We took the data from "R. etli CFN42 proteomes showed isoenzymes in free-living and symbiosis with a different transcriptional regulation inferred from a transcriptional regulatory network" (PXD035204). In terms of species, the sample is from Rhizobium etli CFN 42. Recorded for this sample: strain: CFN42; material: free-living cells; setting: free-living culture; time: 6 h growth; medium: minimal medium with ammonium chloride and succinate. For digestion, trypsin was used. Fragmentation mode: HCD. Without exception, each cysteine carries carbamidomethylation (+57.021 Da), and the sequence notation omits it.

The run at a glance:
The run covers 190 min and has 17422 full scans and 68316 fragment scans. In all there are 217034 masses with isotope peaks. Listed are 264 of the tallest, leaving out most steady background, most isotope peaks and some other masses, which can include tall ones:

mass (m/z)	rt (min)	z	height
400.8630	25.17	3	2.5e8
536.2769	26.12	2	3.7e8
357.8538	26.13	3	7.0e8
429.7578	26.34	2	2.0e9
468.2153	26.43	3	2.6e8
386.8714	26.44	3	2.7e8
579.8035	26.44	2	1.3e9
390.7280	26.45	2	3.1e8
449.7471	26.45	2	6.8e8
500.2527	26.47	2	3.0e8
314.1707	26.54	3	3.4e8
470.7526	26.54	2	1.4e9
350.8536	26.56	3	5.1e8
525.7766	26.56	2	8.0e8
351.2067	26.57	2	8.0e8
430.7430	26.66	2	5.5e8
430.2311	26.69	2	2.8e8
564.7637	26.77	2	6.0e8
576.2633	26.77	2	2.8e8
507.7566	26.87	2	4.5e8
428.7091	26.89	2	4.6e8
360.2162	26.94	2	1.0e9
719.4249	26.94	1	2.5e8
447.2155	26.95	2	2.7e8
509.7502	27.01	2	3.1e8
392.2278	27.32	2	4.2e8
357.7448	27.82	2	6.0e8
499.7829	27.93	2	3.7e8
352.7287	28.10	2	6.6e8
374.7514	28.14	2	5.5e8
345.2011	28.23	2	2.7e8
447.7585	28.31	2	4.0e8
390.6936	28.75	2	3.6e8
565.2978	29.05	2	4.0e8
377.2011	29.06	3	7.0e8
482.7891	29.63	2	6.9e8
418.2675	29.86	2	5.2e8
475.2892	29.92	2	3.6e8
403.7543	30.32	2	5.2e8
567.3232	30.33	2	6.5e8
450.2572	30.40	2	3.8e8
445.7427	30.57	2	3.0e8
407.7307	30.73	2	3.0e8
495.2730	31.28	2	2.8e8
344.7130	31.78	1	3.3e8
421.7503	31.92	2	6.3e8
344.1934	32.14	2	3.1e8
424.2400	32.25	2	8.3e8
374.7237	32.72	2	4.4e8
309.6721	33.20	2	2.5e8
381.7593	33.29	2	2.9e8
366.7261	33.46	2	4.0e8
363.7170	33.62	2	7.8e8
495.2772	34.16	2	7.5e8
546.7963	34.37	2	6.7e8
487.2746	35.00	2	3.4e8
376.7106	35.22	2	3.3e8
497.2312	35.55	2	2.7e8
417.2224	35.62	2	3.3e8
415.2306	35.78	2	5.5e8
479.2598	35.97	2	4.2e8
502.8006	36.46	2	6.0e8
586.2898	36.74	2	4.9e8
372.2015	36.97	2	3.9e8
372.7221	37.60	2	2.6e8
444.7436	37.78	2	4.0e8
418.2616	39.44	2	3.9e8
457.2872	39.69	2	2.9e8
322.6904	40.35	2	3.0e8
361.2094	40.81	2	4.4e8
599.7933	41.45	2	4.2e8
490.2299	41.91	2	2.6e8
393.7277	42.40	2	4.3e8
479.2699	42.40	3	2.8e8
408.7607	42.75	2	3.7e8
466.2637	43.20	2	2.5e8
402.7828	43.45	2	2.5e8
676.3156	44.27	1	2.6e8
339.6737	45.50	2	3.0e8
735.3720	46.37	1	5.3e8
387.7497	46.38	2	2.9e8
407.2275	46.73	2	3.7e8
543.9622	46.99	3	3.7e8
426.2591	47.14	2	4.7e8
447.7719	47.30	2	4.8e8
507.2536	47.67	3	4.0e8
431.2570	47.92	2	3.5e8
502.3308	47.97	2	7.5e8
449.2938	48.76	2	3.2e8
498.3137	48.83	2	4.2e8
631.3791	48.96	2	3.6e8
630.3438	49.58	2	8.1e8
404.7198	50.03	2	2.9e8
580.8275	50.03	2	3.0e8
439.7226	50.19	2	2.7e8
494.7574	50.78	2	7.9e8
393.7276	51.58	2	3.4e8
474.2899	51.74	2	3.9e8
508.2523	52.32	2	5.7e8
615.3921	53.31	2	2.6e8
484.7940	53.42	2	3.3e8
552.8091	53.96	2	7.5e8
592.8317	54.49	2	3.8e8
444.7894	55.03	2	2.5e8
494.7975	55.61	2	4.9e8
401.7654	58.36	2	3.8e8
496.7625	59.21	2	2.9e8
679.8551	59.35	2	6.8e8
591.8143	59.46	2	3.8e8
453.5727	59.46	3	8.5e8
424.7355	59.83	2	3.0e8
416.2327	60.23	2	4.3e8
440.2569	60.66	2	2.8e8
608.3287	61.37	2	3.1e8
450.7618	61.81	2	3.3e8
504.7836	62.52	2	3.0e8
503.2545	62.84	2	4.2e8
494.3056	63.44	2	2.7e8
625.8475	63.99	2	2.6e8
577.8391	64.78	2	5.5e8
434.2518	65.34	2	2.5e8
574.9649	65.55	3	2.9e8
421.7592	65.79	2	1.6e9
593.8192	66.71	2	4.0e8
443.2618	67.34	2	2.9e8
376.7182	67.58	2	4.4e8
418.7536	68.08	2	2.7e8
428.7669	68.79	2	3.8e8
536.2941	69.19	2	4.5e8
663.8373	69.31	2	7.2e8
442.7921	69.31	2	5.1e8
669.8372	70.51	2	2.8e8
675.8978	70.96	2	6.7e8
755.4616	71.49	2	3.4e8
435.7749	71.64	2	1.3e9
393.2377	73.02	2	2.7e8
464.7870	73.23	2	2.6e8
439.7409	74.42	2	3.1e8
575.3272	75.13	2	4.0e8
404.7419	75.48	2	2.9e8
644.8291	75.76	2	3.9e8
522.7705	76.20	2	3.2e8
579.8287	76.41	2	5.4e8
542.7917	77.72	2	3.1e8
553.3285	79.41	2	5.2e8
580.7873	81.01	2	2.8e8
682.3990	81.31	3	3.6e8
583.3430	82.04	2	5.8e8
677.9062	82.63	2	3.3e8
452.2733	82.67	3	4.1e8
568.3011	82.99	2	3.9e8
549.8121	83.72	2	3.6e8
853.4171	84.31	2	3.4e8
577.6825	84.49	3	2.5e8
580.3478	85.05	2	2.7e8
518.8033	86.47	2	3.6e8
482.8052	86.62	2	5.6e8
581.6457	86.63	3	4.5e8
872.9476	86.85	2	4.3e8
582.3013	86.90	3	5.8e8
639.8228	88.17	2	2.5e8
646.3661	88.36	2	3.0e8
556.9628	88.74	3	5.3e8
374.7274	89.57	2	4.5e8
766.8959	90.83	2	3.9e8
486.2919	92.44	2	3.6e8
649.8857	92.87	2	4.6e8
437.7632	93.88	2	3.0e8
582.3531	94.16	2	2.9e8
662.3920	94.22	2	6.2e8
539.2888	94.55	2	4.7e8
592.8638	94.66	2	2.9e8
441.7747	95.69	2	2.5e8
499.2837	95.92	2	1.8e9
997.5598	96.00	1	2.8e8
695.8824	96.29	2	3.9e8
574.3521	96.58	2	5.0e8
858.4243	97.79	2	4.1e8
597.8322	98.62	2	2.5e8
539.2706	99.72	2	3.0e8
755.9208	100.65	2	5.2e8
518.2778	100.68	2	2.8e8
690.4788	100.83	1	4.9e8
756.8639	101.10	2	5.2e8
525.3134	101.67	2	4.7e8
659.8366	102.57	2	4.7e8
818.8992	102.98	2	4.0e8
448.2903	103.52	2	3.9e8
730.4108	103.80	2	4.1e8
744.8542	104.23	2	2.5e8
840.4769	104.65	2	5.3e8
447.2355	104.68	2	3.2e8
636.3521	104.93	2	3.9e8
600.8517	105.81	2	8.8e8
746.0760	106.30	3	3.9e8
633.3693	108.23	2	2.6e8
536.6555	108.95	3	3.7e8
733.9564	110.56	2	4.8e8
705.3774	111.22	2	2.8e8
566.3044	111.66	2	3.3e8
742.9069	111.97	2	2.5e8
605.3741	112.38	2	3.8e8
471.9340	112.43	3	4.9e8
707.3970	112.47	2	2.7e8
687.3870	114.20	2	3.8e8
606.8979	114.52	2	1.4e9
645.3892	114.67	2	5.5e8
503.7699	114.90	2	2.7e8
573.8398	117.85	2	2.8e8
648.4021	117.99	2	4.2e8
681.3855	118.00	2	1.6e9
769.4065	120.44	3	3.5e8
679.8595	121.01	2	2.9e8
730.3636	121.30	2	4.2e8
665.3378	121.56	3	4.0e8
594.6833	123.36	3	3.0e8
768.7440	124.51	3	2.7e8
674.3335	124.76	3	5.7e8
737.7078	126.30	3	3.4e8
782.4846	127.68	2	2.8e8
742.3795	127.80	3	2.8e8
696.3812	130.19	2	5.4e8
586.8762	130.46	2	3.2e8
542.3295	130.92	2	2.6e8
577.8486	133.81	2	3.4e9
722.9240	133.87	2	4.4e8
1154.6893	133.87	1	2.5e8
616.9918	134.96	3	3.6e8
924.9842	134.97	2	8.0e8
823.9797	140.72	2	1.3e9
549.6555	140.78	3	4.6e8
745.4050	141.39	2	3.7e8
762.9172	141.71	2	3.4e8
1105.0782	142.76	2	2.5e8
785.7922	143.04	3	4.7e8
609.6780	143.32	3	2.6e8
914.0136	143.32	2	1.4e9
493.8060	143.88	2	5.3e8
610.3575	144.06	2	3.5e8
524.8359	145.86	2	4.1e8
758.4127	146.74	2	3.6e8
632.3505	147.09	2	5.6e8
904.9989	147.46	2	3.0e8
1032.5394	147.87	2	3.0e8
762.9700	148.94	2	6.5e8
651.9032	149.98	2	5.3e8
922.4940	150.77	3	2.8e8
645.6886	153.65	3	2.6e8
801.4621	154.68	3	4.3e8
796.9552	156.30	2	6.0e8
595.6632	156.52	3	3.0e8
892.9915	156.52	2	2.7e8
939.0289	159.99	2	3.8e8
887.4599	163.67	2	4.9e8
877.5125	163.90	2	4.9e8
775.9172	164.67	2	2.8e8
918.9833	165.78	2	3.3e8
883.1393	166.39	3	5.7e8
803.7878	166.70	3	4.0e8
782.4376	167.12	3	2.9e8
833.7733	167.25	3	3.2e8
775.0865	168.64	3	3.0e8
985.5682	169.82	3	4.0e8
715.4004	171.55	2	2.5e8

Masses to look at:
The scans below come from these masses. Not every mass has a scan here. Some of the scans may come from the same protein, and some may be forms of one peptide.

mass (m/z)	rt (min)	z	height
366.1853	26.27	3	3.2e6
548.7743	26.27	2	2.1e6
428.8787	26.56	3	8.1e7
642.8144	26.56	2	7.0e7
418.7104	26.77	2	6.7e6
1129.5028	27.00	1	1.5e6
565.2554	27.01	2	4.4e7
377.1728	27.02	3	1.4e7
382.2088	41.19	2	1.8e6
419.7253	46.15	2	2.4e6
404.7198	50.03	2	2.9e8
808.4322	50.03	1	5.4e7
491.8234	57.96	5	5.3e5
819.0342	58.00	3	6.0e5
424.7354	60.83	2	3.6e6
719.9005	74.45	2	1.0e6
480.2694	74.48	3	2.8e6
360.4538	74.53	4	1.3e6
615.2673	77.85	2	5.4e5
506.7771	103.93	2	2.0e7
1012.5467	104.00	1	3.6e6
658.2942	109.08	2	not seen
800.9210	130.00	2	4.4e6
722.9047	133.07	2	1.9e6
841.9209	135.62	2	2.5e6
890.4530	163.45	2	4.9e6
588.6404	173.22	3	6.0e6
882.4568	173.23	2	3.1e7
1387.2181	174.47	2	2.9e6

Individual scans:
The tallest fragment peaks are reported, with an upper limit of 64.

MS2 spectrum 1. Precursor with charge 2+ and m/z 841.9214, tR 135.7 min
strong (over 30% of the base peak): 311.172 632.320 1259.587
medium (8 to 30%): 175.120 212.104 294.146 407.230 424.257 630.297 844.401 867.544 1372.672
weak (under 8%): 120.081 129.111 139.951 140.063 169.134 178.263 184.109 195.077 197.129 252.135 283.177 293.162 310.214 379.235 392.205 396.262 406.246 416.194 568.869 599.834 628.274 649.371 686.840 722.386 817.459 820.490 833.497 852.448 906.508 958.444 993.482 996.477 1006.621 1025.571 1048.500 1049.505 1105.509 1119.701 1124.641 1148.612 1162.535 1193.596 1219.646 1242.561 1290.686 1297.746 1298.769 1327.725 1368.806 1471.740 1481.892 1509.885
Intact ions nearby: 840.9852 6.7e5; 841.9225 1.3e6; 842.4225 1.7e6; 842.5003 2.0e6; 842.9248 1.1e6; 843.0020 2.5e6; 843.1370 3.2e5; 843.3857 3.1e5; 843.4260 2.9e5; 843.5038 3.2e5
Interpretation: NPVLPGFNPDPSICR - 99%
Protein: Beta-xylosidase protein (xynA, Q2K7F6)
Annotated peaks:
120.081  immonium F
169.134  internal PV-CO
175.120  y_1
184.109  a_2
195.077  b_2-NH3
197.129  internal PV
212.104  b_2
283.177  a_3
293.162  b_3-H2O
294.146  b_3-NH3
310.214  internal PVL
311.172  b_3
396.262  a_4
406.246  b_4-H2O
407.230  b_4-NH3
416.194  internal PGFN
424.257  b_4
628.274  internal PGFNPD
630.297  y_11²⁺
632.320  y_5
686.840  y_12²⁺
844.401  y_7
958.444  y_8
1105.509  y_9
1162.535  y_10
1242.561  y_11-NH3
1259.587  y_11
1372.672  y_12
1471.740  y_13

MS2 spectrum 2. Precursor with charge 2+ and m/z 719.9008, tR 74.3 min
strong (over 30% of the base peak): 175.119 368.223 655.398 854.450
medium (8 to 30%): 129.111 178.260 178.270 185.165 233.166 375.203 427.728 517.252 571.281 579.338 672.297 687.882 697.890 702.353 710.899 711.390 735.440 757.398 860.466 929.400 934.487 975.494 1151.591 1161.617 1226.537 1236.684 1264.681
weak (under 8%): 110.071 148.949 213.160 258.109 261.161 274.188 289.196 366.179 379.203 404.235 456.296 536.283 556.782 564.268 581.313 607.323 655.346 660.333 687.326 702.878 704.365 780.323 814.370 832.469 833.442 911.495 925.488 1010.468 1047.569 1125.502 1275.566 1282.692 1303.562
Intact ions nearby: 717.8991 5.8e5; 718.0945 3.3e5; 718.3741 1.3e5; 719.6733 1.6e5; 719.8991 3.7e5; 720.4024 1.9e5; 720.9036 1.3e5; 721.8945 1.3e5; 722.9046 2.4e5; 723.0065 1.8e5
Interpretation: IFNLTDRPGHLR - 99%
Protein: Beta-xylosidase protein (xynA, Q2K7F6)
Annotated peaks:
110.071  immonium H
175.119  y_1
233.166  a_2
261.161  b_2
368.223  y_6²⁺
375.203  b_3
579.338  y_5
581.313  y_10-NH3²⁺
704.365  b_6
710.899  p-H2O²⁺
711.390  p-NH3²⁺
735.440  y_6
832.469  a_7
833.442  y_7-NH3
860.466  b_7
934.487  y_8-NH3
1047.569  y_9-NH3
1151.591  b_10
1161.617  y_10-NH3
1236.684  a_11
1264.681  b_11
Apparently also in the isolation window: RDDDAVAADMTAAPPAASQQR (3+), giving b_6 672.297, y_7 757.398, b_8 814.370, y_8 854.450, y_9 925.488, b_9 929.400, b_13 1303.562

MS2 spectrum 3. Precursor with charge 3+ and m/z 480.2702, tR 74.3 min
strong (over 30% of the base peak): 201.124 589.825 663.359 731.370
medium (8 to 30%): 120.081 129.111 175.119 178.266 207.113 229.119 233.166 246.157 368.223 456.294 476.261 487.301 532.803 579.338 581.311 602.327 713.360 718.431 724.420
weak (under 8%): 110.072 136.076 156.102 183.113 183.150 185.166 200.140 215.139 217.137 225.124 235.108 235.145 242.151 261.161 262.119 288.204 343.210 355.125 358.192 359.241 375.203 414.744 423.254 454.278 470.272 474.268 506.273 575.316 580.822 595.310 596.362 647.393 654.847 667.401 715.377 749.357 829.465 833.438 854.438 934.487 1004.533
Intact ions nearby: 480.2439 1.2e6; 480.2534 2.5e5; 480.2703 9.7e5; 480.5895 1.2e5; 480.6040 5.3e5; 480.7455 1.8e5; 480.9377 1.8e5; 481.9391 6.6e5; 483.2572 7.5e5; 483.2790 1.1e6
The same neutral mass as scan 2, in a different charge state and at about the same time. Recurring here: scan 2's b_2, b_3, y_1, y_5 and y_6²⁺.
Interpretation: IFNLTDRPGHLR - 99%
Protein: Beta-xylosidase protein (xynA, Q2K7F6)
Annotated peaks:
110.072  immonium H
120.081  immonium F
175.119  y_1
215.139  internal LT
233.166  a_2
261.161  b_2
262.119  internal FN
288.204  y_2
368.223  y_6²⁺
375.203  b_3
474.268  p-H2O³⁺
476.261  y_8²⁺
532.803  y_9²⁺
579.338  y_5
580.822  y_10-H2O²⁺
581.311  y_10-NH3²⁺
589.825  y_10²⁺
654.847  y_11-NH3²⁺
663.359  y_11²⁺
833.438  y_7-NH3
934.487  y_8-NH3

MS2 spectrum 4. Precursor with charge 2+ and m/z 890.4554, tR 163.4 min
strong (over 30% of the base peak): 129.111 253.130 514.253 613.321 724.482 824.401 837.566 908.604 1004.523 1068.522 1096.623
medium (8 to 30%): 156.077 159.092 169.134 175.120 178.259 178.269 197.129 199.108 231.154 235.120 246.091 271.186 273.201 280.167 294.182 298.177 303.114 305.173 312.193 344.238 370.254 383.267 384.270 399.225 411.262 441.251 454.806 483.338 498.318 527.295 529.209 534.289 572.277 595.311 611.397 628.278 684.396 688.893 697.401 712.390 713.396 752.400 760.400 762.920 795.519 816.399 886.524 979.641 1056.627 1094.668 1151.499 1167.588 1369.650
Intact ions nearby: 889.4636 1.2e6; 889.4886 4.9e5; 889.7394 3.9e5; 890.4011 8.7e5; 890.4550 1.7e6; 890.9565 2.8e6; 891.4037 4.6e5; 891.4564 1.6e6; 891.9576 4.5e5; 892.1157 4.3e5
Interpretation: VPTLSDVPFPVVM(ox)EPH - 99%
Protein: Small ribosomal subunit protein uS4 (rpsD, Q2K7U4)
Annotated peaks:
156.077  y_1
169.134  a_2
197.129  b_2
235.120  y_2-H2O
253.130  y_2
280.167  b_3-H2O
294.182  internal PTL-H2O
298.177  b_3
312.193  internal PTL
383.267  a_4
399.225  internal PTLS
411.262  b_4
441.251  internal VPFP
514.253  internal PTLSD
529.209  y_4
572.277  internal PVVM(ox)E
595.311  b_6-H2O
613.321  b_6
628.278  y_5
684.396  a_7
712.390  b_7
760.400  y_7-CH4SO
824.401  y_7
1004.523  y_9-CH4SO
1068.522  y_9
1167.588  y_10
1369.650  y_12

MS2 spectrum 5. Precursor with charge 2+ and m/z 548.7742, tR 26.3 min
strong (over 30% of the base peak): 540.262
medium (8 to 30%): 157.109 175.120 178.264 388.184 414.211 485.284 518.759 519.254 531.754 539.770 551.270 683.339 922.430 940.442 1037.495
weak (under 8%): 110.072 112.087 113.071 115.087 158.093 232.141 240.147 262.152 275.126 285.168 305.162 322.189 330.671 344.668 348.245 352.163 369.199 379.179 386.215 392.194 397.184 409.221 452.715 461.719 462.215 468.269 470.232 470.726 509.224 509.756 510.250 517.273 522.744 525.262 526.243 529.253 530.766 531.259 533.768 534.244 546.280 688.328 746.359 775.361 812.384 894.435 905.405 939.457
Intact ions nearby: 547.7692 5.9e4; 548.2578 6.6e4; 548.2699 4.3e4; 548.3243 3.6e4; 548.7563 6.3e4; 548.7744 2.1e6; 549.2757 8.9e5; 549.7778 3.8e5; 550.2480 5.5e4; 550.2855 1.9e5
Interpretation: RQEHHSFR - 99%
Protein: Beta-xylosidase protein (xynA, Q2K7F6)
Annotated peaks:
110.072  immonium H
112.087  immonium R-NH3
157.109  y_1-H2O
158.093  y_1-NH3
175.120  y_1
275.126  internal HH
285.168  b_2
305.162  y_2-NH3
322.189  y_2
344.668  b_5²⁺
379.179  b_6-H2O²⁺
386.215  a_3
388.184  b_6²⁺
392.194  y_3-NH3
397.184  b_3-NH3
409.221  y_3
414.211  b_3
452.715  b_7-H2O²⁺
461.719  b_7²⁺
462.215  y_7-NH3²⁺
470.726  y_7²⁺
509.224  internal HHSF
529.253  y_4-NH3
534.244  b_4-NH3
539.770  p-H2O²⁺
540.262  p-NH3²⁺
546.280  y_4
551.270  b_4
683.339  y_5
688.328  b_5
775.361  b_6
812.384  y_6
894.435  a_7
905.405  b_7-NH3
922.430  b_7
940.442  y_7

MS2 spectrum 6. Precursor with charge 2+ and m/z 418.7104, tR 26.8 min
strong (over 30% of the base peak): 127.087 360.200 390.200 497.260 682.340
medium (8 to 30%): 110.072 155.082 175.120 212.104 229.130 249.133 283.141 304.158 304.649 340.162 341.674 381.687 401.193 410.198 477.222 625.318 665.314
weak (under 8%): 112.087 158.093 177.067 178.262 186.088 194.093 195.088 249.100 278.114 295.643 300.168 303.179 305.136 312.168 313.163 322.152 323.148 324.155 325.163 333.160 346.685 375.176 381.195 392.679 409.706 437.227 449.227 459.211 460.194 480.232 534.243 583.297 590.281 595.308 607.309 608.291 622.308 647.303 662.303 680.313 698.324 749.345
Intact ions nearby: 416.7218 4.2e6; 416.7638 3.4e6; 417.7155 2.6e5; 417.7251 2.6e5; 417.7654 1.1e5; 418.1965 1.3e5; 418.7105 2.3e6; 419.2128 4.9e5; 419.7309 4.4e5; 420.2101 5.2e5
Interpretation: GPGQHGQR - 99%
Protein: Small ribosomal subunit protein uS4 (rpsD, Q2K7U4)
Annotated peaks:
110.072  immonium H
112.087  immonium R-NH3
127.087  a_2
155.082  b_2
158.093  y_1-NH3
175.120  y_1
186.088  internal GQ
194.093  b_3-H2O
195.088  internal HG
212.104  b_3
249.133  y_4²⁺
283.141  internal PGQ
303.179  y_2
304.649  y_5-NH3²⁺
312.168  a_4
313.163  y_5²⁺
322.152  b_4-H2O
323.148  internal GQH
333.160  y_6-NH3²⁺
340.162  b_4
341.674  y_6²⁺
360.200  y_3
381.687  y_7-NH3²⁺
390.200  y_7²⁺
409.706  p-H2O²⁺
410.198  p-NH3²⁺
449.227  a_5
459.211  b_5-H2O
460.194  b_5-NH3
477.222  b_5
480.232  y_4-NH3
497.260  y_4
534.243  b_6
608.291  y_5-NH3
625.318  y_5
662.303  b_7
665.314  y_6-NH3
682.340  y_6

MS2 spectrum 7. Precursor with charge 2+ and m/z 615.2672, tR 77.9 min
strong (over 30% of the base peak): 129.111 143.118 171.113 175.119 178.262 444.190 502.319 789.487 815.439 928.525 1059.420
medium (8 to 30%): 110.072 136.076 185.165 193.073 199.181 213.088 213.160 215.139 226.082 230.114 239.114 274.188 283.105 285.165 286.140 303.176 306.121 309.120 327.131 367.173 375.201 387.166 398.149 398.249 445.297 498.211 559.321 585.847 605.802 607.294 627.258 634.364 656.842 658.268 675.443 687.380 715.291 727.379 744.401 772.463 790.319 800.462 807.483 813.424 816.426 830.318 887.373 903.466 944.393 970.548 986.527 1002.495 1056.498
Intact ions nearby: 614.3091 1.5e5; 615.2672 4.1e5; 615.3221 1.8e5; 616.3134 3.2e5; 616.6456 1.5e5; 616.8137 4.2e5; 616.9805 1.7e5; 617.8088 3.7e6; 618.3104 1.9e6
Interpretation: GIDGPYEMHPN - 99%
Protein: Beta-xylosidase protein (xynA, Q2K7F6)
Annotated peaks:
110.072  immonium H
136.076  immonium Y
143.118  a_2
171.113  b_2
213.088  y_2-NH3
230.114  y_2
286.140  b_3
367.173  y_3
398.149  internal EMH
444.190  y_7²⁺
498.211  y_4
627.258  y_5
658.268  internal PYEMH
790.319  y_6
887.373  y_7
944.393  y_8
1059.420  y_9

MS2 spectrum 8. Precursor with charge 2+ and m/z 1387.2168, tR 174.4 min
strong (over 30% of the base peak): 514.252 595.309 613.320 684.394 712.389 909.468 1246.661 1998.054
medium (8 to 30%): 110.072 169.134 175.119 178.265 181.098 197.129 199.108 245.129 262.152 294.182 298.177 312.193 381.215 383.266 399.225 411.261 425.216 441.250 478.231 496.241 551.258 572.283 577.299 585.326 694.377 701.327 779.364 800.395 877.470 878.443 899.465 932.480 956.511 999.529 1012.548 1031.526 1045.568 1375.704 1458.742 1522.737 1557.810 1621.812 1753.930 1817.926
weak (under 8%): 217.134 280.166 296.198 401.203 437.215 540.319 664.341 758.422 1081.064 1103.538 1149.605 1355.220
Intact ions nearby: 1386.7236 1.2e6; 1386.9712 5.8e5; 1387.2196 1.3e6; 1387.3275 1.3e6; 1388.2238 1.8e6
Compared with scan 4, this peptide measures about 993.52 Da heavier. Recurring here: scan 4's b_2, b_3, b_4, b_6 and b_7. Shifted by that mass: that scan's y_1 to 1149.605 (y_9 here), y_2 to 1246.661 (y_10 here), y_4 to 1522.737 (y_12 here), y_5 to 1621.812 (y_13 here), y_7 to 1817.926 (y_15 here).
Interpretation: VPTLSDVPFPVVM(ox)EPHLVVEFYSR - 99%
Protein: Small ribosomal subunit protein uS4 (rpsD, Q2K7U4)
Annotated peaks:
110.072  immonium H
169.134  a_2
175.119  y_1
181.098  internal PT-H2O
197.129  b_2
199.108  internal PT
217.134  internal PF-CO
245.129  internal PF
262.152  y_2
280.166  b_3-H2O
294.182  internal PTL-H2O
296.198  internal PVV
298.177  b_3
312.193  internal PTL
383.266  a_4
399.225  internal PTLS
411.261  b_4
425.216  y_3
441.250  internal VPFP
514.252  internal PTLSD
540.319  internal PFPVV
572.283  y_4
585.326  a_6
595.309  b_6-H2O
613.320  b_6
684.394  a_7
694.377  b_7-H2O
701.327  y_5
712.389  b_7
800.395  y_6
877.470  y_15-CH4SO²⁺
899.465  y_7
909.468  y_15²⁺
956.511  b_9
999.529  y_17-CH4SO²⁺
1012.548  y_8
1031.526  y_17²⁺
1081.064  y_18²⁺
1149.605  y_9
1246.661  y_10
1355.220  p-CH4SO²⁺
1375.704  y_11
1458.742  y_12-CH4SO
1522.737  y_12
1557.810  y_13-CH4SO
1621.812  y_13
1753.930  y_15-CH4SO
1817.926  y_15
1998.054  y_17-CH4SO

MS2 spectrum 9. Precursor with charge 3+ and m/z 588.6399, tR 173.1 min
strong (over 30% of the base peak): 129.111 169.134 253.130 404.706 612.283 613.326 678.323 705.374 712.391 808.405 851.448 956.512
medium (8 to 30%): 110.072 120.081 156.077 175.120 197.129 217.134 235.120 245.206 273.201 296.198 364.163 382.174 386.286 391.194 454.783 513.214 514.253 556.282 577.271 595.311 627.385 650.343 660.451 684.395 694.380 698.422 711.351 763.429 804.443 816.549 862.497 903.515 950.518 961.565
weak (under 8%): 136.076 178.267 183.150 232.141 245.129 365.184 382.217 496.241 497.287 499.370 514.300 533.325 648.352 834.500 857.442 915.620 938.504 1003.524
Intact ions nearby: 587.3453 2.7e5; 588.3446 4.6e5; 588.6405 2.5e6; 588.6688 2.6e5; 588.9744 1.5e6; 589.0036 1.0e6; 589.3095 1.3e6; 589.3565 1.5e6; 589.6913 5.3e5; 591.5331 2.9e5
Compared with scan 4, this peptide measures about 16.00 Da lighter. The peaks in common include that scan's b_2, b_6, b_7, y_1 and y_2. Shifted by that mass: scan 4's y_4 to 513.214, y_5 to 612.283, y_7 to 808.405.
Interpretation: VPTLSDVPFPVVMEPH - 99%
Protein: Small ribosomal subunit protein uS4 (rpsD, Q2K7U4)
Annotated peaks:
110.072  immonium H
120.081  immonium F
156.077  y_1
169.134  a_2
197.129  b_2
217.134  internal PF-CO
235.120  y_2-H2O
245.129  internal PF
253.130  y_2
296.198  internal PVV
364.163  y_3-H2O
382.174  y_3
404.706  y_7²⁺
513.214  y_4
514.253  internal PTLSD
556.282  internal PVVME
595.311  b_6-H2O
612.283  y_5
613.326  b_6
684.395  a_7
694.380  b_7-H2O
711.351  y_6
712.391  b_7
808.405  y_7
938.504  b_9-H2O
956.512  b_9

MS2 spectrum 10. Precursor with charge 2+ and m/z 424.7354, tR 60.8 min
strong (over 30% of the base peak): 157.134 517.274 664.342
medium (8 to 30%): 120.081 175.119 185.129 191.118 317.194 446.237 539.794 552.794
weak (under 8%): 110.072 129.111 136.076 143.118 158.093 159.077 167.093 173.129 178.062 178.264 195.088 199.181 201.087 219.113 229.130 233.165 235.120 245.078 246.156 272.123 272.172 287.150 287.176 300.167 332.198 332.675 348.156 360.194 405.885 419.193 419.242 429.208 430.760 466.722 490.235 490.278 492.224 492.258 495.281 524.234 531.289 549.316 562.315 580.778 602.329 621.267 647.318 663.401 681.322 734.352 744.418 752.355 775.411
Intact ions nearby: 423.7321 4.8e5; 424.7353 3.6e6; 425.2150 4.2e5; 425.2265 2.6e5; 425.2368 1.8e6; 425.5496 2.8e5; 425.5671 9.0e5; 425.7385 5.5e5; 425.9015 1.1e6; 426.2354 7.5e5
Interpretation: AIFAEAAR - 99%
Protein: Small ribosomal subunit protein uS4 (rpsD, Q2K7U4)
Annotated peaks:
120.081  immonium F
157.134  a_2
158.093  y_1-NH3
175.119  y_1
185.129  b_2
191.118  internal FA-CO
201.087  internal AE
219.113  internal FA
229.130  y_2-NH3
246.156  y_2
272.123  internal AEA
300.167  y_3-NH3
317.194  y_3
332.198  b_3
332.675  y_6²⁺
348.156  internal FAE
419.193  internal FAEA
429.208  y_4-NH3
446.237  y_4
517.274  y_5
647.318  y_6-NH3
664.342  y_6

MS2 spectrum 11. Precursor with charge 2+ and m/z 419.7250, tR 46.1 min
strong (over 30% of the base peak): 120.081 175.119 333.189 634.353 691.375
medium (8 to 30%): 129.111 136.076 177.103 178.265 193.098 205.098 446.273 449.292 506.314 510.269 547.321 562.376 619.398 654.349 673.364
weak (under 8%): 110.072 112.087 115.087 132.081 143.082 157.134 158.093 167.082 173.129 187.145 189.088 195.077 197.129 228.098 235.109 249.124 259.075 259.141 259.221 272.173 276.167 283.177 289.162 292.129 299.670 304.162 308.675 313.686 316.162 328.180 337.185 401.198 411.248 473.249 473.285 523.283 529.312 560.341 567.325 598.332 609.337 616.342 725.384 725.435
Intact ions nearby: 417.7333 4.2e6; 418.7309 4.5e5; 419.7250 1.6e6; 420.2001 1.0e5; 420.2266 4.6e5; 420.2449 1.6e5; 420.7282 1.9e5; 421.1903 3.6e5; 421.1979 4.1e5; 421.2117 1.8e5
Interpretation: FGSTLGTR - 99%
Protein: Peptidase protein (RHE_CH01459, Q2KA74)
Annotated peaks:
112.087  immonium R-NH3
120.081  immonium F
158.093  y_1-NH3
175.119  y_1
177.103  a_2
189.088  internal ST
205.098  b_2
259.141  y_2-NH3
276.167  y_2
292.129  b_3
308.675  y_6-H2O²⁺
316.162  y_3-NH3
333.189  y_3
337.185  y_7-H2O²⁺
446.273  y_4
529.312  y_5-H2O
547.321  y_5
616.342  y_6-H2O
634.353  y_6
673.364  y_7-H2O
691.375  y_7

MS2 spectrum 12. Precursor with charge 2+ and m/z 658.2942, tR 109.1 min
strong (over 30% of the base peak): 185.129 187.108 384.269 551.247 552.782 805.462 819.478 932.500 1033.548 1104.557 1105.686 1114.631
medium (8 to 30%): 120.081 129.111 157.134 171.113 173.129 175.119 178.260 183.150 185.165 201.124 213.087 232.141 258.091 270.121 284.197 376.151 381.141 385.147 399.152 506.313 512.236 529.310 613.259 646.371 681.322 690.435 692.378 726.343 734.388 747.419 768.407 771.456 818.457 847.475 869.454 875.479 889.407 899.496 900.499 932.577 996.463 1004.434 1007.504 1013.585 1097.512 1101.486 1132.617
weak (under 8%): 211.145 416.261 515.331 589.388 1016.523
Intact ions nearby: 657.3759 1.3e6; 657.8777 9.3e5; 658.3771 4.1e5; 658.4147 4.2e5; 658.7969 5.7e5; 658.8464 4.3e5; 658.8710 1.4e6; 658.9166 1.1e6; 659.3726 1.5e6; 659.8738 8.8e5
Interpretation: DVPDYIEVDHN - 90%
Protein: Small ribosomal subunit protein uS4 (rpsD, Q2K7U4)
Annotated peaks:
187.108  a_2
270.121  y_2
385.147  y_3
551.247  y_9²⁺
613.259  y_5
726.343  y_6
889.407  y_7
1004.434  y_8
1101.486  y_9

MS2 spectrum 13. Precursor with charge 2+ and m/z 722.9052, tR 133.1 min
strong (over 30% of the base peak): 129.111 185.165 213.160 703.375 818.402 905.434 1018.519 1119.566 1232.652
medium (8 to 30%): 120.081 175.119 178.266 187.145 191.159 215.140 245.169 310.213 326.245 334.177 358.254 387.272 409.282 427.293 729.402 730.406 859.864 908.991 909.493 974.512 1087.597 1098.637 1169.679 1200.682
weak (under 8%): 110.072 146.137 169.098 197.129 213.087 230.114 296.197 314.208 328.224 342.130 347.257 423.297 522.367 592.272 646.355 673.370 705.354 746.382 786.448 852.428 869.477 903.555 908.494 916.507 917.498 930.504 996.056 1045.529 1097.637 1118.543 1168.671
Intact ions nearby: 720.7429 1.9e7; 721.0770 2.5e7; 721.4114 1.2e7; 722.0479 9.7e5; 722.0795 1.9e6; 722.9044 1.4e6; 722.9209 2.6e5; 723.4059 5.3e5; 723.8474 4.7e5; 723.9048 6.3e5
Interpretation: VLLTLSDGGSDLVR - 99%
Protein: Peptidase protein (RHE_CH01459, Q2KA74)
Annotated peaks:
175.119  y_1
185.165  a_2
187.145  internal LT-CO
197.129  internal LT-H2O
213.160  b_2
215.140  internal LT
310.213  internal LLT-H2O
326.245  b_3
328.224  internal LLT
387.272  y_3
409.282  b_4-H2O
427.293  b_4
522.367  b_5-H2O
646.355  y_6
673.370  y_13²⁺
703.375  y_7
818.402  y_8
905.434  y_9
1018.519  y_10
1119.566  y_11
1232.652  y_12

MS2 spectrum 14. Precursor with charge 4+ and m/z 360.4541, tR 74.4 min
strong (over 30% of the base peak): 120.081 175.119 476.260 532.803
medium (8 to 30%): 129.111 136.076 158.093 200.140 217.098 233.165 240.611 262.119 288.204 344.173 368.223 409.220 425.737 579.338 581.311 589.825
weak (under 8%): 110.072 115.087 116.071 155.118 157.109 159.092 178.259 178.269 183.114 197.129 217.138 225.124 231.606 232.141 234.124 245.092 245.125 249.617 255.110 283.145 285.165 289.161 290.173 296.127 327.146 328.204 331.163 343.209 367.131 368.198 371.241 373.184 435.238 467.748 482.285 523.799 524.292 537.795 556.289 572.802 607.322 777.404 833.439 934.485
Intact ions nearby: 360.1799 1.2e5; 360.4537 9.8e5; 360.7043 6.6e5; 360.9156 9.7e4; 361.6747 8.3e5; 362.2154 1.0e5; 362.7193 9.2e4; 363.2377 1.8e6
Same neutral mass as scan 2, at another charge and at about the same time. The peaks in common include scan 2's y_1, y_5 and y_6²⁺.
Interpretation: IFNLTDRPGHLR - 99%
Protein: Beta-xylosidase protein (xynA, Q2K7F6)
Annotated peaks:
110.072  immonium H
120.081  immonium F
157.109  y_1-H2O
158.093  y_1-NH3
175.119  y_1
233.165  a_2
234.124  internal FN-CO
262.119  internal FN
288.204  y_2
290.173  y_5²⁺
368.223  y_6²⁺
373.184  internal TDR
425.737  y_7²⁺
467.748  y_8-NH3²⁺
476.260  y_8²⁺
482.285  y_4
523.799  y_9-H2O²⁺
524.292  y_9-NH3²⁺
532.803  y_9²⁺
579.338  y_5
581.311  y_10-NH3²⁺
589.825  y_10²⁺
833.439  y_7-NH3
934.485  y_8-NH3

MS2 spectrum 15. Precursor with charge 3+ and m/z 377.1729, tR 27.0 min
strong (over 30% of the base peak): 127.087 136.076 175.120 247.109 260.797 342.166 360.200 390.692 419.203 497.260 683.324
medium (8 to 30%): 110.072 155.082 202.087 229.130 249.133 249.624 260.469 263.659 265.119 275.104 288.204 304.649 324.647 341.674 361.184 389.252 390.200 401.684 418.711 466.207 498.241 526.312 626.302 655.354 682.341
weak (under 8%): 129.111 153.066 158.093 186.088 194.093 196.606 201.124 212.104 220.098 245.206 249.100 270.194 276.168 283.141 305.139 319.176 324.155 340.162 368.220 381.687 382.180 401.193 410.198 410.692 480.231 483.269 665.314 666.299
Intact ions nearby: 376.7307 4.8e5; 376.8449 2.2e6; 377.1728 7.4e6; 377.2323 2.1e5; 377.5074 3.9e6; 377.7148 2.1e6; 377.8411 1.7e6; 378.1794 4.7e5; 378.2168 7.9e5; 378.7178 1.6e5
Compared with scan 6, this peptide measures about 293.09 Da heavier. The peaks in common include that scan's y_1, y_3, y_4 and y_4²⁺.
Interpretation: EYGPGQ(deam)HGQR - 90%; EYGPGQHGQ(deam)R - 10%
Localization is not certain.
Protein: Small ribosomal subunit protein uS4 (rpsD, Q2K7U4)
Annotated peaks, taking the likeliest candidate:
110.072  immonium H
127.087  internal GP-CO
136.076  immonium Y
155.082  internal GP
158.093  y_1-NH3
175.120  y_1
186.088  internal GQ
212.104  internal GPG
249.133  y_4²⁺
260.797  y_7³⁺
265.119  a_2
275.104  b_2-H2O
305.139  y_5-NH3²⁺
342.166  y_6²⁺
360.200  y_3
382.180  y_7-NH3²⁺
390.692  y_7²⁺
410.692  y_8-NH3²⁺
419.203  y_8²⁺
480.231  y_4-NH3
497.260  y_4
626.302  y_5
666.299  y_6-NH3
683.324  y_6

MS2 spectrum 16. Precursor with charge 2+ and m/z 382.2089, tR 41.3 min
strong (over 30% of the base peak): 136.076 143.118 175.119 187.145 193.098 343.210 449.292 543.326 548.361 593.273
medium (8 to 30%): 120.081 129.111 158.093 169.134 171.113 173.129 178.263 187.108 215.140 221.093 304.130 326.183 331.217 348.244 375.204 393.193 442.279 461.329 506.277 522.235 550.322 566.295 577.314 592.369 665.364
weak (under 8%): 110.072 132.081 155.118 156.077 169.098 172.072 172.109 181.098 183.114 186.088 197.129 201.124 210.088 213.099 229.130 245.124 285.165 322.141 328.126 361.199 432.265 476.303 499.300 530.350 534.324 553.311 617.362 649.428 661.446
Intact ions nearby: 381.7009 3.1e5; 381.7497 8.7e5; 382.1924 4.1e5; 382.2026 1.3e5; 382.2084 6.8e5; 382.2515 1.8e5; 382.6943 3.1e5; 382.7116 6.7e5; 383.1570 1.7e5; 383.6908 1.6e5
Interpretation: GYTVPAR - 45%
Protein: Peptidase protein (RHE_CH01459, Q2KA74), if the peptide is right
Annotated peaks:
136.076  immonium Y
158.093  y_1-NH3
175.119  y_1
193.098  a_2
221.093  b_2
229.130  y_2-NH3
304.130  b_3-H2O
322.141  b_3
326.183  y_3-NH3
343.210  y_3
442.279  y_4
543.326  y_5
Apparently also in the isolation window: GGAALSMR (2+), giving b_3 186.088, y_3 393.193, y_4 506.277, y_5 577.314

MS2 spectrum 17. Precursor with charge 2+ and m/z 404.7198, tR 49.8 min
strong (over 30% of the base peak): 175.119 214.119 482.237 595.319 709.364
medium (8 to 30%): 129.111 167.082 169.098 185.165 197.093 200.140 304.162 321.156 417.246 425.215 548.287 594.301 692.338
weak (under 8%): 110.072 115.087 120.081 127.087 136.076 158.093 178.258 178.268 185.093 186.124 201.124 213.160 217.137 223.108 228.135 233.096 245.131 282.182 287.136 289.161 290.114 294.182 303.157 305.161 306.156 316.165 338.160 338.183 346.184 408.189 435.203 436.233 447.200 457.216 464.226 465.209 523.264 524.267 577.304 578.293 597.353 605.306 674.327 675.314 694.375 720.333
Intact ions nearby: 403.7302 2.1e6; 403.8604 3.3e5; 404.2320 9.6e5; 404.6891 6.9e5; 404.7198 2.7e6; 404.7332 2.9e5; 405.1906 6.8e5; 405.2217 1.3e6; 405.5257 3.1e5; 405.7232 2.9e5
Interpretation: VNIGSYR - 99%
Protein: Small ribosomal subunit protein uS4 (rpsD, Q2K7U4)
Annotated peaks:
136.076  immonium Y
158.093  y_1-NH3
175.119  y_1
186.124  a_2
197.093  b_2-NH3
200.140  internal NI-CO
214.119  b_2
228.135  internal NI
289.161  y_5-H2O²⁺
321.156  y_2-NH3
338.183  y_2
346.184  y_6-H2O²⁺
408.189  y_3-NH3
425.215  y_3
464.226  y_4-H2O
465.209  y_4-NH3
482.237  y_4
578.293  y_5-NH3
595.319  y_5
692.338  y_6-NH3
709.364  y_6

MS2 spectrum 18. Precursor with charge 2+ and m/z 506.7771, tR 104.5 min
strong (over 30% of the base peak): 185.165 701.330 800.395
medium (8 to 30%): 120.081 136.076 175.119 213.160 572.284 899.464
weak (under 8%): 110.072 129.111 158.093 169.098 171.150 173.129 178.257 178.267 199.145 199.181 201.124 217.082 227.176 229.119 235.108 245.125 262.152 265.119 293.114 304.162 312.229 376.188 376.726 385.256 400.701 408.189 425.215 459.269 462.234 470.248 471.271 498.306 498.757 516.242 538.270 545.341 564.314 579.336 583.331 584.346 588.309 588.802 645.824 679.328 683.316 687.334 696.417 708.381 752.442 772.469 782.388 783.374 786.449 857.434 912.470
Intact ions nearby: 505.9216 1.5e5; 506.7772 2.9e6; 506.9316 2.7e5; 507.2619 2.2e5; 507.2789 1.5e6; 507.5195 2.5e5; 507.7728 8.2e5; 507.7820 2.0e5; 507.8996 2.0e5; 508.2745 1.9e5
Against scan 8, the neutral mass is about 1760.88 Da lighter. Recurring here: scan 8's y_1, y_2, y_3, y_4, y_5, y_6 and y_7.
Interpretation: LVVEFYSR - 99%
Protein: Small ribosomal subunit protein uS4 (rpsD, Q2K7U4)
Annotated peaks:
120.081  immonium F
136.076  immonium Y
158.093  y_1-NH3
171.150  internal VV-CO
175.119  y_1
185.165  a_2
199.145  internal VV
201.124  internal VE-CO
213.160  b_2
229.119  internal VE
245.125  y_2-NH3
262.152  y_2
312.229  b_3
376.188  internal VEF
400.701  y_6²⁺
408.189  y_3-NH3
425.215  y_3
572.284  y_4
683.316  y_5-H2O
701.330  y_5
782.388  y_6-H2O
783.374  y_6-NH3
800.395  y_6
899.464  y_7

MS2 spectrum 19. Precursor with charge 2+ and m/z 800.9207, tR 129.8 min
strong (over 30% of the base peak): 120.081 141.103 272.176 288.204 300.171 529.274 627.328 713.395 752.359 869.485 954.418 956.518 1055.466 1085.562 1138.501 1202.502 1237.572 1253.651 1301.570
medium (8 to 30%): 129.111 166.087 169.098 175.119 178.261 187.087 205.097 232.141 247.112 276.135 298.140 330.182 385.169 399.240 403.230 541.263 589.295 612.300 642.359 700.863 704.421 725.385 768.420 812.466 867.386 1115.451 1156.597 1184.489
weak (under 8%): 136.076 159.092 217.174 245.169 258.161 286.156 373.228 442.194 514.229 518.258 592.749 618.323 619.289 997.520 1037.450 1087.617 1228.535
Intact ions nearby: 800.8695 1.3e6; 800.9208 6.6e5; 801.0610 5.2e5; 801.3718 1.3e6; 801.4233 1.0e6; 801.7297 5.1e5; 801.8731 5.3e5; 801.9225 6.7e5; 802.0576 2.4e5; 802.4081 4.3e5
Interpretation: LSFPAESGVAIPAEGR - 99%
Protein: Beta-xylosidase protein (xynA, Q2K7F6)
Annotated peaks:
120.081  immonium F
175.119  y_1
232.141  y_2
298.140  internal PAE
330.182  b_3-H2O
442.194  internal PAESG
529.274  y_5
541.263  internal PAESGV
618.323  y_13-H2O²⁺
627.328  y_13²⁺
642.359  y_6
700.863  y_14²⁺
713.395  y_7
812.466  y_8
869.485  y_9
956.518  y_10
1085.562  y_11
1156.597  y_12
1253.651  y_13
Apparently also in the isolation window: LWVM(ox)TSDYADDLR (2+), giving y_2 288.204, b_2 300.171, b_3 399.240, y_3 403.230, y_4 518.258, y_5 589.295, y_6 752.359, y_7 867.386, y_8 954.418, y_9 1055.466, y_10 1202.502, y_11 1301.570

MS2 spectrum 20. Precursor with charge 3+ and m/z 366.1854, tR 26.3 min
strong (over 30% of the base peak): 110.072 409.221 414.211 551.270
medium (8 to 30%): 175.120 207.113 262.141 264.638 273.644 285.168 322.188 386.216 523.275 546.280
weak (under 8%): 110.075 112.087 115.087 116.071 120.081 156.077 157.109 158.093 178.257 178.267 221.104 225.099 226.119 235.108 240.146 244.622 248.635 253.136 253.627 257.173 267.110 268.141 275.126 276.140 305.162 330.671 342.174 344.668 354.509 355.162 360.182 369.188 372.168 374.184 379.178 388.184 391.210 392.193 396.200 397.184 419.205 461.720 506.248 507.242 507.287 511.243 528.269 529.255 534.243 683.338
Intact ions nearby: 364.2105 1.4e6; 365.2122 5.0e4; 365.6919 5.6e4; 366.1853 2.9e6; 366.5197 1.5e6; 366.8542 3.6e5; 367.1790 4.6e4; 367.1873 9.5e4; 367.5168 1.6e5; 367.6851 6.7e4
Same neutral mass as scan 5, in a different charge state and at about the same time. The peaks in common include that scan's b_5²⁺, b_6²⁺, b_7²⁺, y_1, y_2, y_3, y_4 and y_5.
Interpretation: RQEHHSFR - 99%
Protein: Beta-xylosidase protein (xynA, Q2K7F6)
Annotated peaks:
110.072  immonium H
112.087  immonium R-NH3
120.081  immonium F
157.109  y_1-H2O
158.093  y_1-NH3
175.120  y_1
207.113  internal SF-CO
225.099  internal HS
235.108  internal SF
257.173  a_2
264.638  y_4-H2O²⁺
267.110  internal EH
268.141  b_2-NH3
273.644  y_4²⁺
275.126  internal HH
276.140  b_4²⁺
285.168  b_2
305.162  y_2-NH3
322.188  y_2
342.174  y_5²⁺
344.668  b_5²⁺
360.182  p-H2O³⁺
372.168  internal HSF
379.178  b_6-H2O²⁺
386.216  a_3
388.184  b_6²⁺
391.210  y_3-H2O
392.193  y_3-NH3
396.200  b_3-H2O
397.184  b_3-NH3
409.221  y_3
414.211  b_3
461.720  b_7²⁺
523.275  a_4
528.269  y_4-H2O
529.255  y_4-NH3
534.243  b_4-NH3
546.280  y_4
551.270  b_4
683.338  y_5

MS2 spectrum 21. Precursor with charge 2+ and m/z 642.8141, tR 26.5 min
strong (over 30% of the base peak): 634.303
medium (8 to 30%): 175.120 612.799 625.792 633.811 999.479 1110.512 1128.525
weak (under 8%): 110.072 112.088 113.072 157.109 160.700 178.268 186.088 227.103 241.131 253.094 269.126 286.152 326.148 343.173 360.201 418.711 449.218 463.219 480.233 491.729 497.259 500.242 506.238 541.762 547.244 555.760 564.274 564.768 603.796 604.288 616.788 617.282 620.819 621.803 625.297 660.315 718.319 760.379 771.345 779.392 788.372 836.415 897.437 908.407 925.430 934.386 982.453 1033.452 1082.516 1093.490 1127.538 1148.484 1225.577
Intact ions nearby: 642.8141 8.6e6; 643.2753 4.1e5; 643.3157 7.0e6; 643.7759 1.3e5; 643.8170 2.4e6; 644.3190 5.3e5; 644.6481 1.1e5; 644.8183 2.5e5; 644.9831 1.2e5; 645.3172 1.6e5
Relative to scan 6, the neutral mass is about 448.21 Da heavier. Shared peaks include that scan's y_1, y_3 and y_4. Shifted by that mass: that scan's b_3 to 660.315 (b_6 here), b_4 to 788.372 (b_7 here), b_5 to 925.430 (b_8 here), b_6 to 982.453 (b_9 here), b_7 to 1110.512 (b_10 here).
Interpretation: REYGPGQHGQR - 99%
Protein: Small ribosomal subunit protein uS4 (rpsD, Q2K7U4)
Annotated peaks:
110.072  immonium H
112.088  immonium R-NH3
157.109  y_1-H2O
175.120  y_1
186.088  internal GQ
269.126  b_2-NH3
286.152  b_2
343.173  y_3-NH3
360.201  y_3
418.711  y_8²⁺
449.218  b_3
463.219  b_8²⁺
480.233  y_4-NH3
491.729  b_9²⁺
497.259  y_4
500.242  y_9²⁺
506.238  b_4
547.244  b_10-NH3²⁺
555.760  b_10²⁺
564.768  y_10²⁺
633.811  p-H2O²⁺
634.303  p-NH3²⁺
660.315  b_6
760.379  a_7
771.345  b_7-NH3
779.392  y_7
788.372  b_7
836.415  y_8
897.437  a_8
908.407  b_8-NH3
925.430  b_8
982.453  b_9
999.479  y_9
1082.516  a_10
1093.490  b_10-NH3
1110.512  b_10
1128.525  y_10

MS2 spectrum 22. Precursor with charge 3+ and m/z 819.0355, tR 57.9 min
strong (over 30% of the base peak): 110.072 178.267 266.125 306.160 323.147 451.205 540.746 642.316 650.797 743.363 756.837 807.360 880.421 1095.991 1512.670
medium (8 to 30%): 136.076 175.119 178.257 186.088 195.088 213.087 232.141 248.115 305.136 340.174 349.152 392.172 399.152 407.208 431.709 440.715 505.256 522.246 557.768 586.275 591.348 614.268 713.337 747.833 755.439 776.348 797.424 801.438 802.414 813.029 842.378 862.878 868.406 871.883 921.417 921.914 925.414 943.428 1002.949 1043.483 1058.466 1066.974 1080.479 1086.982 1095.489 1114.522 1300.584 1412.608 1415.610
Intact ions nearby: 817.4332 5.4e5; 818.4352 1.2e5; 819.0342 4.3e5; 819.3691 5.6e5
Interpretation: AGHGQYVETPDGEAYHTHLCGR - 99%
Protein: Beta-xylosidase protein (xynA, Q2K7F6)
Annotated peaks:
110.072  immonium H
136.076  immonium Y
175.119  y_1
186.088  internal GQ
195.088  internal GH
213.087  internal PD
232.141  y_2
248.115  b_3-H2O
266.125  b_3
305.136  b_4-H2O
323.147  b_4
349.152  internal GQY
392.172  y_3
399.152  internal PDGE
431.709  y_7-H2O²⁺
440.715  y_7²⁺
451.205  b_5
505.256  y_4
522.246  y_8²⁺
557.768  y_9²⁺
586.275  a_6
614.268  b_6
642.316  y_5
650.797  y_11²⁺
713.337  b_7
743.363  y_6
747.833  y_13-H2O²⁺
756.837  y_13²⁺
776.348  y_20³⁺
807.360  y_14²⁺
813.029  p-H2O³⁺
842.378  b_8
862.878  y_15-H2O²⁺
871.883  y_15²⁺
880.421  y_7
921.417  y_16²⁺
921.914  y_16²⁺ M+1
925.414  b_9-H2O
943.428  b_9
1002.949  y_17²⁺
1043.483  y_8
1058.466  y_18-NH3²⁺
1066.974  y_18²⁺
1086.982  y_19-NH3²⁺
1095.489  y_19²⁺
1095.991  y_19²⁺ M+1
1114.522  y_9
1300.584  y_11
1412.608  b_14
1415.610  y_12
1512.670  y_13

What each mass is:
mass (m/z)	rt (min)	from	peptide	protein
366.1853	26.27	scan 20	RQEHHSFR	xynA
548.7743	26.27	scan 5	RQEHHSFR	xynA
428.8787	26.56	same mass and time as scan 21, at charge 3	REYGPGQHGQR	rpsD
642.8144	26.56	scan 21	REYGPGQHGQR	rpsD
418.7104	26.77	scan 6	GPGQHGQR	rpsD
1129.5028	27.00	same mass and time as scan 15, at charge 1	EYGPGQ(deam)HGQR (site uncertain)	rpsD
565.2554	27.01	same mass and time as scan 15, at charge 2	EYGPGQ(deam)HGQR (site uncertain)	rpsD
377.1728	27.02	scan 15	EYGPGQ(deam)HGQR (site uncertain)	rpsD
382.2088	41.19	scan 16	GYTVPAR (only a guess)	Peptidase protein (Q2KA74), if the peptide is right
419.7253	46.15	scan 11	FGSTLGTR	Peptidase protein (Q2KA74)
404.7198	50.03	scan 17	VNIGSYR	rpsD
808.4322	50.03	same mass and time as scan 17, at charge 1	VNIGSYR	rpsD
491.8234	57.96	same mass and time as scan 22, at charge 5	AGHGQYVETPDGEAYHTHLCGR	xynA
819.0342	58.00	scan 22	AGHGQYVETPDGEAYHTHLCGR	xynA
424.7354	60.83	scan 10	AIFAEAAR	rpsD
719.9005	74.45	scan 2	IFNLTDRPGHLR	xynA
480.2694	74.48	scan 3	IFNLTDRPGHLR	xynA
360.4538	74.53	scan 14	IFNLTDRPGHLR	xynA
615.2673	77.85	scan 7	GIDGPYEMHPN	xynA
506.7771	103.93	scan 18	LVVEFYSR	rpsD
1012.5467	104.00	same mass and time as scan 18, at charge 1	LVVEFYSR	rpsD
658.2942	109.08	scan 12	DVPDYIEVDHN	rpsD
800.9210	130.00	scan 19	LSFPAESGVAIPAEGR	xynA
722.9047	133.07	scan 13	VLLTLSDGGSDLVR	Peptidase protein (Q2KA74)
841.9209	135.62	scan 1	NPVLPGFNPDPSICR	xynA
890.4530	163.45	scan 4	VPTLSDVPFPVVM(ox)EPH	rpsD
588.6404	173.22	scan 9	VPTLSDVPFPVVMEPH	rpsD
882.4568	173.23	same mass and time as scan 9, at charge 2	VPTLSDVPFPVVMEPH	rpsD
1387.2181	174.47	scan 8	VPTLSDVPFPVVM(ox)EPHLVVEFYSR	rpsD

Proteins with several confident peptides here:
- Scans 1, 2, 3, 5, 7, 14, 19, 20 and 22: 6 peptides of Beta-xylosidase protein (xynA, Q2K7F6). These scans cover residues 4-18, 225-235, 252-273, 352-363, 382-389 and 445-460 of its 537 residues.
- Scans 4, 6, 8, 9, 10, 12, 15, 17, 18 and 21: 9 peptides of Small ribosomal subunit protein uS4 (rpsD, Q2K7U4). These scans cover residues 30-40, 72-79, 128-134, 163-173 and 182-205 of its 205 residues.
- Scans 11 and 13: 2 peptides of Peptidase protein (RHE_CH01459, Q2KA74). These scans cover residues 121-134 and 292-299 of its 680 residues. Scan 16 may belong here too.